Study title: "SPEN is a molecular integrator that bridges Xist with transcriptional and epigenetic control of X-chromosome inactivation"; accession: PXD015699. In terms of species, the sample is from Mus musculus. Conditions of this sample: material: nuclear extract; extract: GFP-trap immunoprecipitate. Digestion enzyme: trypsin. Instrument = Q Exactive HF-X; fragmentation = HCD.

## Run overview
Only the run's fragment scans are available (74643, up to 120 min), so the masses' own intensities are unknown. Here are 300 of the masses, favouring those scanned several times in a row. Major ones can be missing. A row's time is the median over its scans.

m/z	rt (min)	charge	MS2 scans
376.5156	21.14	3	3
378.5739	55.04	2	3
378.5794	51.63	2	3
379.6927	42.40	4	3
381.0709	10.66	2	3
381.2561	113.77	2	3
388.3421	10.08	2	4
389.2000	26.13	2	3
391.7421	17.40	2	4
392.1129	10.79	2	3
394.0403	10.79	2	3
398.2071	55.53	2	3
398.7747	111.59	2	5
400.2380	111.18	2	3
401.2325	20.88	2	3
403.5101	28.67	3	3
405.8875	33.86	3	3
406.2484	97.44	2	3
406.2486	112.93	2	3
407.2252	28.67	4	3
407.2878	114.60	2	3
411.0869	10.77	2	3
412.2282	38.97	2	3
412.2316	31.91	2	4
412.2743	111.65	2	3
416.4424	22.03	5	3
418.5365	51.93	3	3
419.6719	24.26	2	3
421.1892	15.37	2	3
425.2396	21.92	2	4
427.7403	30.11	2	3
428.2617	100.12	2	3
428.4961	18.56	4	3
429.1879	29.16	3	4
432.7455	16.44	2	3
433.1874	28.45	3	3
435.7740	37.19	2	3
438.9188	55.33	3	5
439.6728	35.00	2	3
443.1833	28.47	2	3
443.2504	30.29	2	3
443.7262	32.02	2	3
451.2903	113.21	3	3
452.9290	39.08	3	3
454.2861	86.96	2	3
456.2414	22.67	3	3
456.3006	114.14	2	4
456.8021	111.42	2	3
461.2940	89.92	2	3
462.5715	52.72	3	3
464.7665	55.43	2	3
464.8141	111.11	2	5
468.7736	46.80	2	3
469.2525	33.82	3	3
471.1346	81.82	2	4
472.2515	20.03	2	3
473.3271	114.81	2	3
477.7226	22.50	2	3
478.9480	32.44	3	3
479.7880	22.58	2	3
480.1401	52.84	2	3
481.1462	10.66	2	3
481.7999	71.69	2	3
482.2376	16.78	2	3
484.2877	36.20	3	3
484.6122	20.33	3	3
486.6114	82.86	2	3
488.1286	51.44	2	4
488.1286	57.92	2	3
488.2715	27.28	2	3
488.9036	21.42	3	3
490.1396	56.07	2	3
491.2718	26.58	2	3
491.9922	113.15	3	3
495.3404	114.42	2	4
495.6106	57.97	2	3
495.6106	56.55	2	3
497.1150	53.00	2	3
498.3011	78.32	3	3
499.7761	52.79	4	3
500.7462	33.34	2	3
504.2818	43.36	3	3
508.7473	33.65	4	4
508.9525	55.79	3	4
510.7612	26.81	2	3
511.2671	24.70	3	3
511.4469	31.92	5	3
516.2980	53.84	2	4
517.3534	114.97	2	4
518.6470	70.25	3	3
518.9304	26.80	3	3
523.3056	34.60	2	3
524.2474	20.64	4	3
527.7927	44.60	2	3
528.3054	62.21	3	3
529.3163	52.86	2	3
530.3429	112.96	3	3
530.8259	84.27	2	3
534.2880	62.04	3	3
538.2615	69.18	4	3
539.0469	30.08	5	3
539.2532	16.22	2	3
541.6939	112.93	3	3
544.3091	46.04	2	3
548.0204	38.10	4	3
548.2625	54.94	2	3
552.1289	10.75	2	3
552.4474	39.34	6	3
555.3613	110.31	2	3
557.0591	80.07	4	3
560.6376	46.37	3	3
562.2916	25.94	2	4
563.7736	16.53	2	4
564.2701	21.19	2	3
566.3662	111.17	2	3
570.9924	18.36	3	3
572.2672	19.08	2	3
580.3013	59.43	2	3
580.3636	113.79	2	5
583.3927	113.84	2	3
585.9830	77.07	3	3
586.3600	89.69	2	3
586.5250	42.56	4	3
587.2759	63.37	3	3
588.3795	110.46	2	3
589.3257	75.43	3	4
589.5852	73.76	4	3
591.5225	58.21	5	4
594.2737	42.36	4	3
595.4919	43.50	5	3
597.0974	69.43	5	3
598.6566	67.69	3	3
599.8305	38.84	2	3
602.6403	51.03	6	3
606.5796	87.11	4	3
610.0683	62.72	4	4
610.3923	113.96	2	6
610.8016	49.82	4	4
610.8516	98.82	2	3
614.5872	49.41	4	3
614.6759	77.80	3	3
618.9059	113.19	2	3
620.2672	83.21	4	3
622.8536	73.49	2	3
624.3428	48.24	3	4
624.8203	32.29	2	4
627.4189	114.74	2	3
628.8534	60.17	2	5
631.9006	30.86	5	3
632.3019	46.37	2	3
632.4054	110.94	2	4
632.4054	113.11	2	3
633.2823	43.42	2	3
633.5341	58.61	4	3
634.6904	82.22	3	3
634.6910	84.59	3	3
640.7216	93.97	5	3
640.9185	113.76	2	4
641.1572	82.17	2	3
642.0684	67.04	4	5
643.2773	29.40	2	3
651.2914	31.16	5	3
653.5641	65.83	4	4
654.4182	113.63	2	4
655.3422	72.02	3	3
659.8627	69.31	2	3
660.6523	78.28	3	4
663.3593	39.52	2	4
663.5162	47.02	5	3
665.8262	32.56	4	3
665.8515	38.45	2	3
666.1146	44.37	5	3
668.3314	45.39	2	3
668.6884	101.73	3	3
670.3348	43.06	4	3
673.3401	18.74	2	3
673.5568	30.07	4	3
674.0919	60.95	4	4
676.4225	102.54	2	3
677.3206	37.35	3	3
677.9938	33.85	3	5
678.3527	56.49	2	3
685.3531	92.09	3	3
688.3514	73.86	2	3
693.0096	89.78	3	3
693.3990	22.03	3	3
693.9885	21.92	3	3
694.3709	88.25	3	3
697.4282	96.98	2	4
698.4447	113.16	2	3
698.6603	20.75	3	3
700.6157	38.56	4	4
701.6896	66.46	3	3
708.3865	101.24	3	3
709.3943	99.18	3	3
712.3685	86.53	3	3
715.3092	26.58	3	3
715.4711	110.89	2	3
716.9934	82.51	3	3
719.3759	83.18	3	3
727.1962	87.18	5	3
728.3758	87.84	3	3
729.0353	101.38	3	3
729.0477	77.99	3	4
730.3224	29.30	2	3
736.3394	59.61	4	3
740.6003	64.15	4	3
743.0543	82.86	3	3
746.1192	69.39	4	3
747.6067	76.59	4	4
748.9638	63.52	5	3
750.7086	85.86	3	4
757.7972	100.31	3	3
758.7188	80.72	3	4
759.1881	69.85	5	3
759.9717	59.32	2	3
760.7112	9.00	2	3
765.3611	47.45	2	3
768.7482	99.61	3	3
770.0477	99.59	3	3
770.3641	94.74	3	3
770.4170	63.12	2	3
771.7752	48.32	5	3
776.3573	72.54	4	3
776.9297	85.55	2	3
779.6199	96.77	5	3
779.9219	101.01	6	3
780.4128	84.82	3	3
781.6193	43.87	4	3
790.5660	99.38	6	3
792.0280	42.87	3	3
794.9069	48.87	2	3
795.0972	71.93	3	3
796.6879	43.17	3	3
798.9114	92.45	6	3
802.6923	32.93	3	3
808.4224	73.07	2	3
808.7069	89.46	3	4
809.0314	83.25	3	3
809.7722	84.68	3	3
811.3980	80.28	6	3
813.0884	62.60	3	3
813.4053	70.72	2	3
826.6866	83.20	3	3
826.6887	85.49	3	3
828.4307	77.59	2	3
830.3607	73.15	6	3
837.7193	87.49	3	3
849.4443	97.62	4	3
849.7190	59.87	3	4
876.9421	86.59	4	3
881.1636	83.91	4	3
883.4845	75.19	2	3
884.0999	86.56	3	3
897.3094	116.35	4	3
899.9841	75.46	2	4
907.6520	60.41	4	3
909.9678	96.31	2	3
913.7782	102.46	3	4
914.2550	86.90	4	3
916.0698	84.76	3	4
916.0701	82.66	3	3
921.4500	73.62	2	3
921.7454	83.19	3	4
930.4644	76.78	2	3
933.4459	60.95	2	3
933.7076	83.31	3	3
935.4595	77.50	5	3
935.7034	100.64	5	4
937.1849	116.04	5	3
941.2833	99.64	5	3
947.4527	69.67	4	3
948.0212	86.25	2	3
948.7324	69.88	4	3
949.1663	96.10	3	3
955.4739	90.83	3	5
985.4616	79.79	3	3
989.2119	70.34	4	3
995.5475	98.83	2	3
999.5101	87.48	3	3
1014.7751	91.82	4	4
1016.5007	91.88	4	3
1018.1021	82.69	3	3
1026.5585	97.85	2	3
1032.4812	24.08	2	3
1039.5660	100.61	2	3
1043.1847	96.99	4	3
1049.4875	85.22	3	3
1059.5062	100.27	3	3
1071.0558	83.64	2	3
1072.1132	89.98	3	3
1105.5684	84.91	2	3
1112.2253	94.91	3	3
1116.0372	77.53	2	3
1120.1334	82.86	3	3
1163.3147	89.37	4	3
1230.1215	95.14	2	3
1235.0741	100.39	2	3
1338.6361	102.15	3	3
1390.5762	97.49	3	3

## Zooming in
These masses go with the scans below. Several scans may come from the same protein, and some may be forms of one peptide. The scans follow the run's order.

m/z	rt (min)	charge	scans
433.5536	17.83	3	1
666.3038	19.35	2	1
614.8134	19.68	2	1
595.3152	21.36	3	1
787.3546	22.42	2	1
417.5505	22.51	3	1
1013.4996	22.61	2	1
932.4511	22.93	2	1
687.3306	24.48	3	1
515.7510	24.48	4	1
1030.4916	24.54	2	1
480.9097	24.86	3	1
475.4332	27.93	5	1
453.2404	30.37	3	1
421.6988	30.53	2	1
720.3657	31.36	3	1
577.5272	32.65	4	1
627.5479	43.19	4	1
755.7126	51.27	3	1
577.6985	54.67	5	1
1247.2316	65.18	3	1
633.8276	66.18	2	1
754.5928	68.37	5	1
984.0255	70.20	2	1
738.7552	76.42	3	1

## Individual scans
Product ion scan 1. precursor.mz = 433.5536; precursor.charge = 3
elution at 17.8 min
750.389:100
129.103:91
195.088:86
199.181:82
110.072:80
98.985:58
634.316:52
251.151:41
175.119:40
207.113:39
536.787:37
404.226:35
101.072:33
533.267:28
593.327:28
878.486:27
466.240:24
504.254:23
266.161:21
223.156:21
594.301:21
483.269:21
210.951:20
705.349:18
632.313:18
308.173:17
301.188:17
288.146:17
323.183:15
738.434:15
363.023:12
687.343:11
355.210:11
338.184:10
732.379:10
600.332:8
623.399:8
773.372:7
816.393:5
Peak annotations: 175.119 is y_1, 404.226 is y_3, 533.267 is y_4, 634.316 is y_5, 705.349 is y_6, 251.151 is b_2, 338.184 is b_3, 466.240 is b_4, 594.301 is b_5, 687.343 is y_6-H2O, 816.393 is y_7-NH3, 223.156 is a_2, 101.072 is immonium Q, 110.072 is immonium H
Assignment: HLSQQATETQR
Confidence: 99%
Close rivals: none in contention
From: Methylcytosine dioxygenase TET2 (Tet2, Q4JK59)

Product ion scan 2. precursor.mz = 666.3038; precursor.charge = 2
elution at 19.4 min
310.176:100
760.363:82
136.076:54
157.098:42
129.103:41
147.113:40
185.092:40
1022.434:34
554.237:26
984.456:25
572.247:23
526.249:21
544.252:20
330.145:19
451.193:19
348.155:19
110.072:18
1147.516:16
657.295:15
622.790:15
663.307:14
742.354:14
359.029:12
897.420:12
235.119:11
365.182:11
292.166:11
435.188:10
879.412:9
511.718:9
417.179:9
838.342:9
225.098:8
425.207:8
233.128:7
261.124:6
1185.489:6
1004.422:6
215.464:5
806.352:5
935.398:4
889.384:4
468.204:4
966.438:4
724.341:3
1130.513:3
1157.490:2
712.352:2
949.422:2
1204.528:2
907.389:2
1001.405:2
Peak annotations: 147.113 is y_1, 310.176 is y_2, 425.207 is y_3, 526.249 is y_4, 663.307 is y_5, 760.363 is y_6, 897.420 is y_7, 984.456 is y_8, 1147.516 is y_9, 622.790 is y_10 2+, 185.092 is b_2, 348.155 is b_3, 435.188 is b_4, 572.247 is b_5, 806.352 is b_7, 1022.434 is b_9, 511.718 is b_9 2+, 1185.489 is b_10, 129.103 is y_1-H2O, 292.166 is y_2-H2O, 742.354 is y_6-H2O, 879.412 is y_7-H2O, 966.438 is y_8-H2O, 330.145 is b_3-H2O, 417.179 is b_4-H2O, 554.237 is b_5-H2O, 889.384 is b_8-H2O, 1004.422 is b_9-H2O, 157.098 is a_2, 544.252 is a_5, 657.295 is parent-H2O 2+, 225.098 is int(SH), 233.128 is int(PY-CO), 235.119 is int(HP), 261.124 is int(PY), 451.193 is int(PHTD), 110.072 is immonium H, 136.076 is immonium Y
Assignment: SPYSHPHTDYK
Confidence: 99%
Close rivals: none in contention
From: Methylcytosine dioxygenase TET2 (Tet2, Q4JK59)

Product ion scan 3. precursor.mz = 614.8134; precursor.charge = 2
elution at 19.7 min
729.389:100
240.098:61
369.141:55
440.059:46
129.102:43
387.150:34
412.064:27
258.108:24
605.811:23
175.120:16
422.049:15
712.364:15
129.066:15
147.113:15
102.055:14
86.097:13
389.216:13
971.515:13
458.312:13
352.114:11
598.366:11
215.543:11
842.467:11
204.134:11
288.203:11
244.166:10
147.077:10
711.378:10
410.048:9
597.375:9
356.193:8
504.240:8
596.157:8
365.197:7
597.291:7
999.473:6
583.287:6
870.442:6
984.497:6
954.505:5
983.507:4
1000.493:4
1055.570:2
Peak annotations: 147.113 is y_1, 204.134 is y_2, 389.216 is y_4, 504.240 is y_5, 729.389 is y_7, 365.197 is y_7 2+, 842.467 is y_8, 971.515 is y_9, 258.108 is b_2, 387.150 is b_3, 597.291 is b_5, 129.102 is y_1-H2O, 711.378 is y_7-H2O, 712.364 is y_7-NH3, 356.193 is y_7-H2O 2+, 240.098 is b_2-H2O, 369.141 is b_3-H2O, 102.055 is a_1, 605.811 is parent-H2O 2+, 583.287 is int(PKDANG), 86.097 is immonium L/I
Assignment: EQEIPKDANGK
Confidence: 99%
Close rivals: none in contention
From: Methylcytosine dioxygenase TET2 (Tet2, Q4JK59)

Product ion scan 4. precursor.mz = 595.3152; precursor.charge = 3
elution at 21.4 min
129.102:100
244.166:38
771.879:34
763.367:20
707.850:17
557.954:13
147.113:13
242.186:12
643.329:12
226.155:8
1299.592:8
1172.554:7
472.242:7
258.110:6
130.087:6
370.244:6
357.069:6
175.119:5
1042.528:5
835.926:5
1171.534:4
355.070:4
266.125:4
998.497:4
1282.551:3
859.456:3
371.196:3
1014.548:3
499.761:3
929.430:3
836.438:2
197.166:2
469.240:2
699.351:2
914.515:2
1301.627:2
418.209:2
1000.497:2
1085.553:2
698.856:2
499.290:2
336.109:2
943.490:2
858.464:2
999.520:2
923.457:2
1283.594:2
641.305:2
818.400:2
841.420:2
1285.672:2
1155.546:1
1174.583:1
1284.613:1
Peak annotations: 147.113 is y_1, 244.166 is y_2, 998.497 is y_9, 499.761 is y_9 2+, 1172.554 is y_11, 643.329 is y_12 2+, 707.850 is y_13 2+, 771.879 is y_14 2+, 835.926 is y_15 2+, 242.186 is b_2, 370.244 is b_3, 499.290 is b_4, 129.102 is y_1-H2O, 130.087 is y_1-NH3, 226.155 is y_2-H2O, 1155.546 is y_11-NH3, 763.367 is y_14-NH3 2+, 258.110 is int(QE)
Assignment: IKQEISSPSRDNGQPK
Confidence: 99%
Close rivals: none in contention
From: Methylcytosine dioxygenase TET2 (Tet2, Q4JK59)

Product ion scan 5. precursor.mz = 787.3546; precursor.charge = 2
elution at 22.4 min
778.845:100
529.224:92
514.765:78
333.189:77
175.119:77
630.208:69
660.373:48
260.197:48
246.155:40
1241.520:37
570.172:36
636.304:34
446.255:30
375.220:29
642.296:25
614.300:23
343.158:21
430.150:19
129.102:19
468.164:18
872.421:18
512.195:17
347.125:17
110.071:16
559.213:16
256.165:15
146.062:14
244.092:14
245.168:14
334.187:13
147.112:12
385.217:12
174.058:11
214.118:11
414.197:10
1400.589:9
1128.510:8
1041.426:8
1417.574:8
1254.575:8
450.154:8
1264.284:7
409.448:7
Peak annotations: 175.119 is y_1, 333.189 is y_3, 872.421 is y_8, 514.765 is y_9 2+, 636.304 is y_11 2+, 174.058 is b_1, 1041.426 is b_8, 1241.520 is b_10, 1254.575 is y_11-NH3, 146.062 is a_1, 778.845 is parent-NH3 2+, 244.092 is int(QD), 110.071 is immonium H
Assignment: (ac)-MEQDRTTHAEGTR
Confidence: 99%
Close rivals: none in contention
From: Methylcytosine dioxygenase TET2 (Tet2, Q4JK59)

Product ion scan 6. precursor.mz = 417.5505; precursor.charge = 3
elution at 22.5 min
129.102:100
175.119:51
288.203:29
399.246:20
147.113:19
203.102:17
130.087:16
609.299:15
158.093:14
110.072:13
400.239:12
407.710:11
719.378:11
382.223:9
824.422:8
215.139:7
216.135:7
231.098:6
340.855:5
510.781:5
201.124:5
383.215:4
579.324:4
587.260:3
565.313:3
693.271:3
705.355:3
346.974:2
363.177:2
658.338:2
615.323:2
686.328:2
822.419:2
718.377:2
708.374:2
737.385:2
Peak annotations: 175.119 is y_1, 609.299 is y_5, 737.385 is y_6, 824.422 is y_7, 510.781 is y_9 2+, 340.855 is y_9 3+, 231.098 is b_2, 158.093 is y_1-NH3, 719.378 is y_6-H2O, 203.102 is a_2
Assignment: TEPVSKPSSYR
Confidence: 99%
Close rivals: none in contention
From: Methylcytosine dioxygenase TET2 (Tet2, Q4JK59)

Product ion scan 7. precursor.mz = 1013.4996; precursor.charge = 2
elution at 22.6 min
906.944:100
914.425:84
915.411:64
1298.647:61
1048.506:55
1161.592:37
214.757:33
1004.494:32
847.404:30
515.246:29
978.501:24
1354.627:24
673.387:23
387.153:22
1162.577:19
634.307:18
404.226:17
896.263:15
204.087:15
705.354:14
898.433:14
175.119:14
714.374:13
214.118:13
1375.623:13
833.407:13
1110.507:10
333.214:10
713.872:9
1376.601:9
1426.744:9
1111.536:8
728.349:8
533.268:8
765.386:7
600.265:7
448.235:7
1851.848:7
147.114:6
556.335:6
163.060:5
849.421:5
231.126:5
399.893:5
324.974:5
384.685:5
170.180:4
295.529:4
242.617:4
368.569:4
Compared with scan 1, the neutral mass is about 727.35 Da heavier. Shared peaks include scan 1's y_1, y_3, y_4, y_5 and y_6. Shifted by that mass: scan 1's b_2 to 978.501 (b_9 here).
Peak annotations: 175.119 is y_1, 404.226 is y_3, 533.268 is y_4, 634.307 is y_5, 705.354 is y_6, 833.407 is y_7, 1048.506 is y_9, 1161.592 is y_10, 1298.647 is y_11, 1426.744 is y_12, 713.872 is y_12 2+, 906.944 is y_16 2+, 214.118 is b_2, 600.265 is b_6, 728.349 is b_7, 978.501 is b_9, 849.421 is y_15-H2O 2+, 898.433 is y_16-NH3 2+, 847.404 is b_8-H2O, 1004.494 is parent-H2O 2+, 387.153 is int(PSSD), 515.246 is int(PSSDK), 714.374 is y_12 2+ isotope
Assignment: VNPSSDKHLSQQATETQR
Confidence: 99%
Close rivals: none in contention
From: Methylcytosine dioxygenase TET2 (Tet2, Q4JK59)

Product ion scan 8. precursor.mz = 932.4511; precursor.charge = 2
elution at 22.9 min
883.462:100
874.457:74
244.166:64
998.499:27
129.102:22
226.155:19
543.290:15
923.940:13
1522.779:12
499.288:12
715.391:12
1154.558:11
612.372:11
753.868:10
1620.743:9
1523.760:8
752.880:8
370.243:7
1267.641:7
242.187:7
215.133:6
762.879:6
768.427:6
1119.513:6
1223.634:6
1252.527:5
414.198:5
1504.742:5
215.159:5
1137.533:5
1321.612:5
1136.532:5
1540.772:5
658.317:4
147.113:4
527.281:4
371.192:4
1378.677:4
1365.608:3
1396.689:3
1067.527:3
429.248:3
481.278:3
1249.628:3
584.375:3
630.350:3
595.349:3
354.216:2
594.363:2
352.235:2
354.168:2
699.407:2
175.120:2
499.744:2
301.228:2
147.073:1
Against scan 4, the neutral mass is about 79.96 Da heavier. The peaks in common include that scan's b_2, b_3, b_4, y_1, y_2 and y_9. Shifted by that mass: scan 4's y_11 to 1252.527.
Peak annotations: 147.113 is y_1, 244.166 is y_2, 429.248 is y_4, 543.290 is y_5, 658.317 is y_6, 998.499 is y_9, 1252.527 is y_11, 1365.608 is y_12, 242.187 is b_2, 370.243 is b_3, 499.288 is b_4, 612.372 is b_5, 699.407 is b_6, 1321.612 is b_11, 1620.743 is b_14, 129.102 is y_1-H2O, 226.155 is y_2-H2O, 354.216 is y_3-H2O, 1067.527 is y_10-H3PO4, 1154.558 is y_11-H3PO4, 1267.641 is y_12-H3PO4, 1396.689 is y_13-H3PO4, 762.879 is y_14-H3PO4 2+, 352.235 is b_3-H2O, 481.278 is b_4-H2O, 594.363 is b_5-H2O, 595.349 is b_5-NH3, 768.427 is b_7-H3PO4, 1223.634 is b_11-H3PO4, 1522.779 is b_14-H3PO4, 584.375 is a_5, 883.462 is parent-H3PO4 2+, 923.940 is parent-NH3 2+, 371.192 is int(QEI)
Assignment: IKQEISS(ph)PSRDNGQPK
Confidence: 98%
Close rivals: none in contention
From: Methylcytosine dioxygenase TET2 (Tet2, Q4JK59)

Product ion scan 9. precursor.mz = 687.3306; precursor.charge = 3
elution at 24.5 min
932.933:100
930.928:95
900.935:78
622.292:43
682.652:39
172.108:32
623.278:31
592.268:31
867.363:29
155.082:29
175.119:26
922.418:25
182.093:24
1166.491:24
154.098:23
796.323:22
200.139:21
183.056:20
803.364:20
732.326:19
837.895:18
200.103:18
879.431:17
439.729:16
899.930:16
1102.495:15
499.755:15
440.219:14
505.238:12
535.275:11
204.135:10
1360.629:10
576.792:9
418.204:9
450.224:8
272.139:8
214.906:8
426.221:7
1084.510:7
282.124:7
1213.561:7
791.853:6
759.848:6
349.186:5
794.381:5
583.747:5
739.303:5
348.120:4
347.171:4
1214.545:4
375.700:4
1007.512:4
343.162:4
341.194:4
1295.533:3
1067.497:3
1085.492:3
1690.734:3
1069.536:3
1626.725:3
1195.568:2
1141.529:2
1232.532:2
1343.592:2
Peak annotations: 204.135 is y_2, 341.194 is y_3, 1084.510 is y_9, 1213.561 is y_10, 1360.629 is y_11, 794.381 is y_13 2+, 837.895 is y_14 2+, 930.928 is y_16 2+, 200.139 is b_2, 1067.497 is y_9-NH3, 1343.592 is y_11-NH3, 922.418 is y_16-NH3 2+
Assignment: AKGESNIFEESQERNHGK
Confidence: 99%
Close rivals: none in contention
From: Methylcytosine dioxygenase TET2 (Tet2, Q4JK59)

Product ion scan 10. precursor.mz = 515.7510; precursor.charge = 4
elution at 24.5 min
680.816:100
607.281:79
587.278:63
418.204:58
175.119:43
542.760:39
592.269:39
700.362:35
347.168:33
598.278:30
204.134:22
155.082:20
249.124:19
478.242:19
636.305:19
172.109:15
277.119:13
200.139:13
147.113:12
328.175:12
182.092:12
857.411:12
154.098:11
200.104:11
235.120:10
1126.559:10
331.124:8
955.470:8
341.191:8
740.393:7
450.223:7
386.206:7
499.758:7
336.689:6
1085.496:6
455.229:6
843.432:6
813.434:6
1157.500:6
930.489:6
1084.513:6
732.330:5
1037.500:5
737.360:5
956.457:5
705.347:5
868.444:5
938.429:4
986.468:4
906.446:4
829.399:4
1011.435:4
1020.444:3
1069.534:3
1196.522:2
The same neutral mass as scan 9, in a different charge state and at about the same time. Shared peaks include that scan's b_2, y_2, y_3 and y_9.
Peak annotations: 147.113 is y_1, 204.134 is y_2, 341.191 is y_3, 868.444 is y_7, 955.470 is y_8, 478.242 is y_8 2+, 1084.513 is y_9, 542.760 is y_9 2+, 607.281 is y_10 2+, 680.816 is y_11 2+, 737.360 is y_12 2+, 200.139 is b_2, 386.206 is b_4, 587.278 is b_6, 700.362 is b_7, 1196.522 is y_10-NH3, 598.278 is y_10-H2O 2+, 986.468 is y_17-NH3 2+, 249.124 is int(FE-CO), 277.119 is int(FE), 331.124 is int(ESN)
Assignment: AKGESNIFEESQERNHGK
Confidence: 99%
Close rivals: none in contention
From: Methylcytosine dioxygenase TET2 (Tet2, Q4JK59)

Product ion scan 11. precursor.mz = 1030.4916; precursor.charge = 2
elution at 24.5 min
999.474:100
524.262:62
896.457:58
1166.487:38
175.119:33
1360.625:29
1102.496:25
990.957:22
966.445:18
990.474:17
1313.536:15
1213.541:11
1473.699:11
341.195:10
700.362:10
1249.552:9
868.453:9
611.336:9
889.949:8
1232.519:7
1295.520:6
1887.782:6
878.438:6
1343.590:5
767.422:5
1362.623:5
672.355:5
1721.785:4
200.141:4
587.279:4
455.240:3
Same neutral mass as scan 9, at another charge and at about the same time. Shared peaks include scan 9's b_2, y_3, y_10 and y_11.
Peak annotations: 341.195 is y_3, 455.240 is y_4, 611.336 is y_5, 868.453 is y_7, 1213.541 is y_10, 1360.625 is y_11, 1473.699 is y_12, 200.141 is b_2, 587.279 is b_6, 700.362 is b_7, 1343.590 is y_11-NH3
Assignment: AKGESNIFEESQERNHGK
Confidence: 90%
Close rivals: none in contention
From: Methylcytosine dioxygenase TET2 (Tet2, Q4JK59)

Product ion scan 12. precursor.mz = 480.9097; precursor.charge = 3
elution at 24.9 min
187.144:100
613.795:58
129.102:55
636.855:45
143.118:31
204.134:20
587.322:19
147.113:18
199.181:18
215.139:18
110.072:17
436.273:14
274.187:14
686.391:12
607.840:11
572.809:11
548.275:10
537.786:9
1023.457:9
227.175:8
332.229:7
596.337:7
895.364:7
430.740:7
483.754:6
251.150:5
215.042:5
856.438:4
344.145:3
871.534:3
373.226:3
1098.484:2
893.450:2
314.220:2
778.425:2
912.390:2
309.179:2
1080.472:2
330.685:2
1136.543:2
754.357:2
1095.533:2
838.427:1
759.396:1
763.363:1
Peak annotations: 147.113 is y_1, 204.134 is y_2, 332.229 is y_3, 483.754 is y_8 2+, 548.275 is y_9 2+, 613.795 is y_10 2+, 215.139 is b_2, 129.102 is y_1-H2O, 314.220 is y_3-H2O, 187.144 is a_2
Assignment: TLMEERYGEKGK
Confidence: 99%
Close rivals: none in contention
From: Methylcytosine dioxygenase TET2 (Tet2, Q4JK59)

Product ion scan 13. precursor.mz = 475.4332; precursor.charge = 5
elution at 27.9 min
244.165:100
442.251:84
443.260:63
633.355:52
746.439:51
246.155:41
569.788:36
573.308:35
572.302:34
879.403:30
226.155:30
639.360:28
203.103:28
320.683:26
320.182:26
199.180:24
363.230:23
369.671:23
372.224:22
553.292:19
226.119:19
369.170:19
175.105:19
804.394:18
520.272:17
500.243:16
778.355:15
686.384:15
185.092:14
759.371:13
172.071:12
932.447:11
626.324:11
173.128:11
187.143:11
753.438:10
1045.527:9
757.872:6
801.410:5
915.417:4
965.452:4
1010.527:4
Peak annotations: 804.394 is y_7, 932.447 is y_8, 1045.527 is y_9, 759.371 is y_13 2+, 500.243 is b_4, 915.417 is y_8-NH3, 226.119 is b_2-NH3
Assignment: NKEQMPQTFSHLQGSNDKQR
Confidence: 90%
Close rivals: none in contention
From: Methylcytosine dioxygenase TET2 (Tet2, Q4JK59)

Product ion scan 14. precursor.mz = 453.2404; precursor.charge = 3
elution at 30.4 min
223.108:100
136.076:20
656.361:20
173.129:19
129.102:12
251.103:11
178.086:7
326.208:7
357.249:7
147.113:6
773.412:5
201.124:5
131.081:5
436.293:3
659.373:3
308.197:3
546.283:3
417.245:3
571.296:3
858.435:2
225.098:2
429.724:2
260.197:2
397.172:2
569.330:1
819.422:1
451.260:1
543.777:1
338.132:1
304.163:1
Peak annotations: 147.113 is y_1, 131.081 is y_2 2+, 858.435 is y_8, 429.724 is y_8 2+, 543.777 is y_10 2+, 129.102 is y_1-H2O
Assignment: SALDIGPSRAENK
Confidence: 90%
Close rivals: none in contention
From: Methylcytosine dioxygenase TET2 (Tet2, Q4JK59)
Probably co-isolated: TVEEKNLEIER (3+, m/z 453.91): 201.124 is b_2, 304.163 is y_2, 417.245 is y_3, 546.283 is y_4, 659.373 is y_5, 773.412 is y_6

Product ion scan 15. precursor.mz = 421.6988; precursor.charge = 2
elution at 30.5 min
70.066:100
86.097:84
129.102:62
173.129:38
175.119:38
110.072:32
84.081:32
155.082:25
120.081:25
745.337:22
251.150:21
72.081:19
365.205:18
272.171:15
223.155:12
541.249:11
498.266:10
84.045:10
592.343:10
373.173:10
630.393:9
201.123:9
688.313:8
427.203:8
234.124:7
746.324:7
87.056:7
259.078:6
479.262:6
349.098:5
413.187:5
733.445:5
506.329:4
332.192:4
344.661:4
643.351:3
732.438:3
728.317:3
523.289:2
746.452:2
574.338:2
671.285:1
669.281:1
Peak annotations: 175.119 is y_1, 427.203 is y_3, 541.249 is y_4, 688.313 is y_5, 344.661 is y_5 2+, 745.337 is y_6, 373.173 is y_6 2+, 155.082 is b_2, 671.285 is y_5-NH3, 728.317 is y_6-NH3, 413.187 is parent-NH3 2+, 70.066 is immonium P, 87.056 is immonium N, 110.072 is immonium H, 120.081 is immonium F
Assignment: PGFNHDR
Confidence: 98%
Close rivals: none in contention
From: Methylcytosine dioxygenase TET2 (Tet2, Q4JK59)

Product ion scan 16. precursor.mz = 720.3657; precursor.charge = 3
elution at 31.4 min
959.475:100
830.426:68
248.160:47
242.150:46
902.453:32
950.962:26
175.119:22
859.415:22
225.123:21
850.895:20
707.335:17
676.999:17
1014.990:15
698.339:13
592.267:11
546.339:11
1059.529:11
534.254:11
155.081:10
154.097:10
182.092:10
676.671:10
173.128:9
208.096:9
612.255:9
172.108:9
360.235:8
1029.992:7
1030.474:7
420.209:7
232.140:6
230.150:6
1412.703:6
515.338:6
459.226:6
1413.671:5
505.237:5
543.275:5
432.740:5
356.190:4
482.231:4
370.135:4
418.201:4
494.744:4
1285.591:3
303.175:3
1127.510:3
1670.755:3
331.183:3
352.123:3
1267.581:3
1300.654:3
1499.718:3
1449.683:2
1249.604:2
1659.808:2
Peak annotations: 248.160 is y_2, 420.209 is y_4, 534.254 is y_5, 859.415 is y_8, 830.426 is y_15 2+, 902.453 is y_17 2+, 959.475 is y_18 2+, 242.150 is b_2, 356.190 is b_3, 230.150 is y_2-H2O, 950.962 is y_18-NH3 2+, 1014.990 is y_19-NH3 2+, 225.123 is b_2-NH3, 482.231 is b_5-H2O
Assignment: LQNGSPLAERPHPEVNGDTK
Confidence: 90%
Close rivals: none in contention
From: Methylcytosine dioxygenase TET2 (Tet2, Q4JK59)

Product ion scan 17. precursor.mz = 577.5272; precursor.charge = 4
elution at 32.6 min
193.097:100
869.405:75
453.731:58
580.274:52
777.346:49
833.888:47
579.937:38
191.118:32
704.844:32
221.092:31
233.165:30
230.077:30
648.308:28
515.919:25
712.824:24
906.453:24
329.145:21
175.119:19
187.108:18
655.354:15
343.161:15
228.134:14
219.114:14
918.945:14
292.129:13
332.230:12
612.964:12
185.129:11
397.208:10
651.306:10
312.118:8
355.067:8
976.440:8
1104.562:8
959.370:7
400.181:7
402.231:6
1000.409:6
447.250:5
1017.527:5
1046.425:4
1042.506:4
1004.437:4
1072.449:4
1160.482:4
Peak annotations: 175.119 is y_1, 906.453 is y_7, 453.731 is y_7 2+, 648.308 is y_10 2+, 712.824 is y_11 2+, 777.346 is y_12 2+, 833.888 is y_13 2+, 869.405 is y_14 2+, 579.937 is y_14 3+, 918.945 is y_15 2+, 612.964 is y_15 3+, 651.306 is y_16 3+, 185.129 is int(AL), 228.134 is int(LN), 230.077 is int(ND), 329.145 is int(NDV), 343.161 is int(LND), 400.181 is int(NDVA), 580.274 is y_14 3+ isotope
Assignment: GALNDVALEEHHDYPNRSNR
Confidence: 90%
Close rivals: none in contention
From: Methylcytosine dioxygenase TET2 (Tet2, Q4JK59)

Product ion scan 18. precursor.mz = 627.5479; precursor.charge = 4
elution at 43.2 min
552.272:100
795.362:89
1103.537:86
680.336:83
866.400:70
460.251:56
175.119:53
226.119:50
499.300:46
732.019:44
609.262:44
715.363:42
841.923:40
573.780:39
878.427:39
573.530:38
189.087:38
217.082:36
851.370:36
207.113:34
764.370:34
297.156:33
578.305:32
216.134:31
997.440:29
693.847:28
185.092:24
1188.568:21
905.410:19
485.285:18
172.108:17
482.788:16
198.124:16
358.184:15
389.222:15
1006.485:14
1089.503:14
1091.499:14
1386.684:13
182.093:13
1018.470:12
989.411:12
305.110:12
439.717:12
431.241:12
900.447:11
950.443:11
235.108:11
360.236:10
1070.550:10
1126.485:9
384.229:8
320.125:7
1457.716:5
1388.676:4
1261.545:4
Peak annotations: 175.119 is y_1, 578.305 is y_4, 715.363 is y_5, 358.184 is y_5 2+, 878.427 is y_6, 439.717 is y_6 2+, 1006.485 is y_7, 1103.537 is y_8, 552.272 is y_8 2+, 1386.684 is y_11, 693.847 is y_11 2+, 1457.716 is y_12, 841.923 is y_14 2+, 732.019 is y_19 3+, 764.370 is y_20 3+, 573.530 is y_20 4+, 217.082 is b_2, 189.087 is a_2, 297.156 is int(PQA), 609.262 is int(PSSEAH), 573.780 is y_20 4+ isotope
Assignment: TDPSSEAHPQAPSVPQYHFQQR
Confidence: 99%
Close rivals: none in contention
From: Methylcytosine dioxygenase TET2 (Tet2, Q4JK59)

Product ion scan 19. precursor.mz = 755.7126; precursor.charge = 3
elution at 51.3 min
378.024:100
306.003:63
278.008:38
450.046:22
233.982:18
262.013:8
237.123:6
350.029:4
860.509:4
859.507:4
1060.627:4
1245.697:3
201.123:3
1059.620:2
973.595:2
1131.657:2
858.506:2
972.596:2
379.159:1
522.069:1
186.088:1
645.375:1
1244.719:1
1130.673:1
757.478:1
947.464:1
Peak annotations: 947.464 is y_9, 201.123 is a_2
Assignment: DISLHSVLHSQTGPVNQMSSK
Confidence: 60%
Close rivals: another sequence or form (40%)
From: Methylcytosine dioxygenase TET2 (Tet2, Q4JK59), if the peptide is right

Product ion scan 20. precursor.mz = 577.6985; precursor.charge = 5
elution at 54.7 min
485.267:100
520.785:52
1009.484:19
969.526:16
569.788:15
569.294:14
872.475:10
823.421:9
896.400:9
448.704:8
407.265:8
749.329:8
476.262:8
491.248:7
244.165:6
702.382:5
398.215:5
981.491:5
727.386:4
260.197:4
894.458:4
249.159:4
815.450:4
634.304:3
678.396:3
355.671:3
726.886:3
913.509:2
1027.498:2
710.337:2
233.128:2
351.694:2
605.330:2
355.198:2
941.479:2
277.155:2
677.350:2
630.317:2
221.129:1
Peak annotations: 244.165 is y_2, 605.330 is y_5, 702.382 is y_6, 351.694 is y_6 2+, 894.458 is y_16-H2O 2+, 823.421 is b_15-H2O 2+
Assignment: DAFTTNSTLKPNVHHLATFSPYPTPK
Confidence: 60%
Close rivals: another sequence or form (40%)
From: Methylcytosine dioxygenase TET2 (Tet2, Q4JK59), if the peptide is right

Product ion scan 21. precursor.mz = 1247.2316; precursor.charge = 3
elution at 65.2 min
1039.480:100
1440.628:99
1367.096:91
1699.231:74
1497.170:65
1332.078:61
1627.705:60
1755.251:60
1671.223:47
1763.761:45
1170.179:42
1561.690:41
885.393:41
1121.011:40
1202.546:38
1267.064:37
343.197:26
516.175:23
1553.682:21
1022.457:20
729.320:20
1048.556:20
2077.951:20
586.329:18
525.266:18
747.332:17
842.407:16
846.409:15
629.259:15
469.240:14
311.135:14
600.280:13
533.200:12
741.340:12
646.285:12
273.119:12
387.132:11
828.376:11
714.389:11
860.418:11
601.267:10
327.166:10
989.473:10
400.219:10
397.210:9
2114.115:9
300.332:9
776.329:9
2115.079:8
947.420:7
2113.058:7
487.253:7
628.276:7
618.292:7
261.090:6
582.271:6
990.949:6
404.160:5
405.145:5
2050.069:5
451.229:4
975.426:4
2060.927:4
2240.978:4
Peak annotations: 397.210 is y_3, 525.266 is y_4, 741.340 is y_6, 828.376 is y_7, 885.393 is y_8, 1022.457 is y_9, 846.409 is y_15 2+, 990.949 is y_18 2+, 2077.951 is y_19, 1039.480 is y_19 2+, 1121.011 is y_20 2+, 1202.546 is y_21 2+, 1267.064 is y_22 2+, 1367.096 is y_24 2+, 1440.628 is y_25 2+, 1497.170 is y_26 2+, 1561.690 is y_27 2+, 1699.231 is y_30 2+, 343.197 is b_3, 400.219 is b_4, 487.253 is b_5, 618.292 is b_6, 747.332 is b_7, 860.418 is b_8, 646.285 is y_12-NH3 2+, 2060.927 is y_19-NH3, 469.240 is b_5-H2O, 600.280 is b_6-H2O, 601.267 is b_6-NH3, 729.320 is b_7-H2O, 842.407 is b_8-H2O, 989.473 is b_9-H2O, 261.090 is int(ME), 273.119 is int(QGS), 404.160 is int(QGSM), 405.145 is int(GSME)
Assignment: TIQGSMELFAEEYYPSSDRNLQASHGSSEQYSK
Confidence: 99%
Close rivals: none in contention
From: Methylcytosine dioxygenase TET2 (Tet2, Q4JK59)

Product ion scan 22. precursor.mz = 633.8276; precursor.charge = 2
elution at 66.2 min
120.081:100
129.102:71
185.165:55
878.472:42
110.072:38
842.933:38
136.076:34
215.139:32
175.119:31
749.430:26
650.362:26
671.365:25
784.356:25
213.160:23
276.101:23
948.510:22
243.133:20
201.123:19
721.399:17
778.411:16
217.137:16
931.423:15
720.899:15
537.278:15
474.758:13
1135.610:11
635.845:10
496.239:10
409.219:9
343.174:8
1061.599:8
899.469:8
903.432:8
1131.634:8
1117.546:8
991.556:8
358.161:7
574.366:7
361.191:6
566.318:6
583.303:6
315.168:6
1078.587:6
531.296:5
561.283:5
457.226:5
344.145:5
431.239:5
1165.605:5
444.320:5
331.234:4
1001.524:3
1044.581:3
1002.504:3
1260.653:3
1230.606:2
Peak annotations: 175.119 is y_1, 409.219 is y_3, 537.278 is y_4, 650.362 is y_5, 749.430 is y_6, 878.472 is y_7, 991.556 is y_8, 1078.587 is y_9, 1135.610 is y_10, 276.101 is b_3, 120.081 is immonium F
Assignment: MGSIEVLQSFR
Confidence: 99%
Close rivals: none in contention
From: Methylcytosine dioxygenase TET2 (Tet2, Q4JK59)
Probably co-isolated: IFYHPETTQLMILSASEATVKR (4+, m/z 634.59): 561.283 is b_4, 574.366 is y_5, 948.510 is y_9, 1061.599 is y_10, 1230.606 is b_10

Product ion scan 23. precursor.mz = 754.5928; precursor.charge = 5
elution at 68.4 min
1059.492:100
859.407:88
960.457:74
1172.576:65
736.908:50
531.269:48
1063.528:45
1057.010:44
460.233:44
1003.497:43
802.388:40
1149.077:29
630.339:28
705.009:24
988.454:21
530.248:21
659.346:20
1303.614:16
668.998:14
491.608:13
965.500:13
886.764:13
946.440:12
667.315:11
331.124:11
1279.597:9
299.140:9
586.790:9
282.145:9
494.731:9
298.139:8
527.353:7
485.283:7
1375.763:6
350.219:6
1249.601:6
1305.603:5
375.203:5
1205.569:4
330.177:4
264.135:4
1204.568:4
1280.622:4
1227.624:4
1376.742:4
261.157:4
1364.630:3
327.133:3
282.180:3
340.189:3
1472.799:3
Peak annotations: 527.353 is y_5, 1375.763 is y_13, 1472.799 is y_14, 736.908 is y_14 2+, 491.608 is y_14 3+, 667.315 is b_17 3+, 1057.010 is b_18 2+, 705.009 is b_18 3+, 1149.077 is b_20 2+, 1280.622 is b_23-H2O 2+
Assignment: (ac)-MEQDRTTHAEGTRLSPFLIAPPSPISHTEPLAVK
Confidence: 60%
Close rivals: another sequence or form (40%)
From: Methylcytosine dioxygenase TET2 (Tet2, Q4JK59), if the peptide is right

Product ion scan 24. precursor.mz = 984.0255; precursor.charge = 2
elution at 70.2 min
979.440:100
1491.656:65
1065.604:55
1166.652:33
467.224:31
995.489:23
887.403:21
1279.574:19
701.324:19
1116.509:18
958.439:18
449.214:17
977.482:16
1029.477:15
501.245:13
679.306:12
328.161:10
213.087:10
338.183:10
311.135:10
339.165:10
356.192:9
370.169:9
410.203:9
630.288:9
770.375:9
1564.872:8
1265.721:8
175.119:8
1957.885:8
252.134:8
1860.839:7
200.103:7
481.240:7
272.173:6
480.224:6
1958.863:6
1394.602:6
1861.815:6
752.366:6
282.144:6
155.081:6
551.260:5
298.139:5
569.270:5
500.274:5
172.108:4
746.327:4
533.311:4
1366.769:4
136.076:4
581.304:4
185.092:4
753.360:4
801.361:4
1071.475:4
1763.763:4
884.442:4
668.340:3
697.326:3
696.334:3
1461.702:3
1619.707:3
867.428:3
Peak annotations: 175.119 is y_1, 272.173 is y_2, 1065.604 is y_10, 533.311 is y_10 2+, 1166.652 is y_11, 1265.721 is y_12, 1366.769 is y_13, 1564.872 is y_15, 298.139 is b_3-H2O, 884.442 is b_9-H2O
Assignment: DSISPTTVTPPSQSLLAPR
Confidence: 90%
Close rivals: none in contention
From: Methylcytosine dioxygenase TET2 (Tet2, Q4JK59)
Probably co-isolated: QAQVATGGGPGAPPGSQPDYSAAWAEYYR (3+, m/z 984.79): 200.103 is b_2, 328.161 is b_3, 338.183 is y_2, 501.245 is y_3, 630.288 is y_4, 701.324 is y_5, 770.375 is b_9, 867.428 is b_10, 887.403 is y_6, 958.439 is y_7, 995.489 is b_12, 1029.477 is y_8, 1116.509 is y_9, 1279.574 is y_10, 1394.602 is y_11, 1461.702 is b_17, 1491.656 is y_12, 1619.707 is y_13, 1763.763 is y_15

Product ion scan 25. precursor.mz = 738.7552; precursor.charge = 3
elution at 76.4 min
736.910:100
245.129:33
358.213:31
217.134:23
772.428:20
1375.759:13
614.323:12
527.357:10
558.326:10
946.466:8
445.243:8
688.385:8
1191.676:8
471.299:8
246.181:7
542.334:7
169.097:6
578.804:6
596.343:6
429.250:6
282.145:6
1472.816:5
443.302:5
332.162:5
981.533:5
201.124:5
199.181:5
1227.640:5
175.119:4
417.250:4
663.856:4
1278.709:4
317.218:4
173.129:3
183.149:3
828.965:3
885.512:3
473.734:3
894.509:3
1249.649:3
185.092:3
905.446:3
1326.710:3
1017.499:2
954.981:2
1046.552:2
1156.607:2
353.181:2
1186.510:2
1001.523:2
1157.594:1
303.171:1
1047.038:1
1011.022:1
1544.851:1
Peak annotations: 246.181 is y_2, 317.218 is y_3, 527.357 is y_5, 894.509 is y_8, 981.533 is y_9, 1191.676 is y_11, 596.343 is y_11 2+, 1278.709 is y_12, 1375.759 is y_13, 688.385 is y_13 2+, 1472.816 is y_14, 736.910 is y_14 2+, 772.428 is y_15 2+, 828.965 is y_16 2+, 885.512 is y_17 2+, 201.124 is b_2, 445.243 is b_4, 558.326 is b_5, 173.129 is a_2, 417.250 is a_4, 169.097 is int(AP), 185.092 is int(SP), 217.134 is int(PF-CO), 245.129 is int(PF), 282.145 is int(PPS), 332.162 is int(SPF), 353.181 is int(APPS), 358.213 is int(PFL), 471.299 is int(PFLI), 542.334 is int(PFLIA)
Assignment: LSPFLIAPPSPISHTEPLAVK
Confidence: 99%
Close rivals: none in contention
From: Methylcytosine dioxygenase TET2 (Tet2, Q4JK59)

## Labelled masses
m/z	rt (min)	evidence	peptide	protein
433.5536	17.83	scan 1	HLSQQATETQR	Tet2
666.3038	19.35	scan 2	SPYSHPHTDYK	Tet2
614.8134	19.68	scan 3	EQEIPKDANGK	Tet2
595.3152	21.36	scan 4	IKQEISSPSRDNGQPK	Tet2
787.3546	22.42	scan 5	(ac)-MEQDRTTHAEGTR	Tet2
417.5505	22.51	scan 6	TEPVSKPSSYR	Tet2
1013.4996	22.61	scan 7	VNPSSDKHLSQQATETQR	Tet2
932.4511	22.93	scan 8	IKQEISS(ph)PSRDNGQPK	Tet2
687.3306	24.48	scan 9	AKGESNIFEESQERNHGK	Tet2
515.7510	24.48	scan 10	AKGESNIFEESQERNHGK	Tet2
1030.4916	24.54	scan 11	AKGESNIFEESQERNHGK	Tet2
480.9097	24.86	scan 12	TLMEERYGEKGK	Tet2
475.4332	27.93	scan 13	NKEQMPQTFSHLQGSNDKQR	Tet2
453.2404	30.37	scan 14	SALDIGPSRAENK	Tet2
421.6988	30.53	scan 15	PGFNHDR	Tet2
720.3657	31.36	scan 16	LQNGSPLAERPHPEVNGDTK	Tet2
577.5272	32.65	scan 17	GALNDVALEEHHDYPNRSNR	Tet2
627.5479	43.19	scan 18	TDPSSEAHPQAPSVPQYHFQQR	Tet2
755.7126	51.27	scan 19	DISLHSVLHSQTGPVNQMSSK (uncertain)	Tet2, if the peptide is right
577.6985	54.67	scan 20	DAFTTNSTLKPNVHHLATFSPYPTPK (uncertain)	Tet2, if the peptide is right
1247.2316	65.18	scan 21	TIQGSMELFAEEYYPSSDRNLQASHGSSEQYSK	Tet2
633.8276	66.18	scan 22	MGSIEVLQSFR	Tet2
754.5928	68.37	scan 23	(ac)-MEQDRTTHAEGTRLSPFLIAPPSPISHTEPLAVK (uncertain)	Tet2, if the peptide is right
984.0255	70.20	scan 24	DSISPTTVTPPSQSLLAPR	Tet2
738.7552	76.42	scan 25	LSPFLIAPPSPISHTEPLAVK	Tet2

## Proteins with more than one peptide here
- Scans 1, 2, 3, 4, 5, 6, 7, 8, 9, 10, 11, 12, 13, 14, 15, 16, 17, 18, 21, 22, 24 and 25: 19 peptides of Methylcytosine dioxygenase TET2 (Tet2, Q4JK59). These scans cover residues 1-54, 116-133, 310-355, 373-391, 402-421, 502-512, 625-664, 704-723, 928-938, 952-967, 1075-1086, 1354-1364, 1665-1675 and 1719-1725 of its 1912 residues. Scans 19, 20 and 23 may belong here too.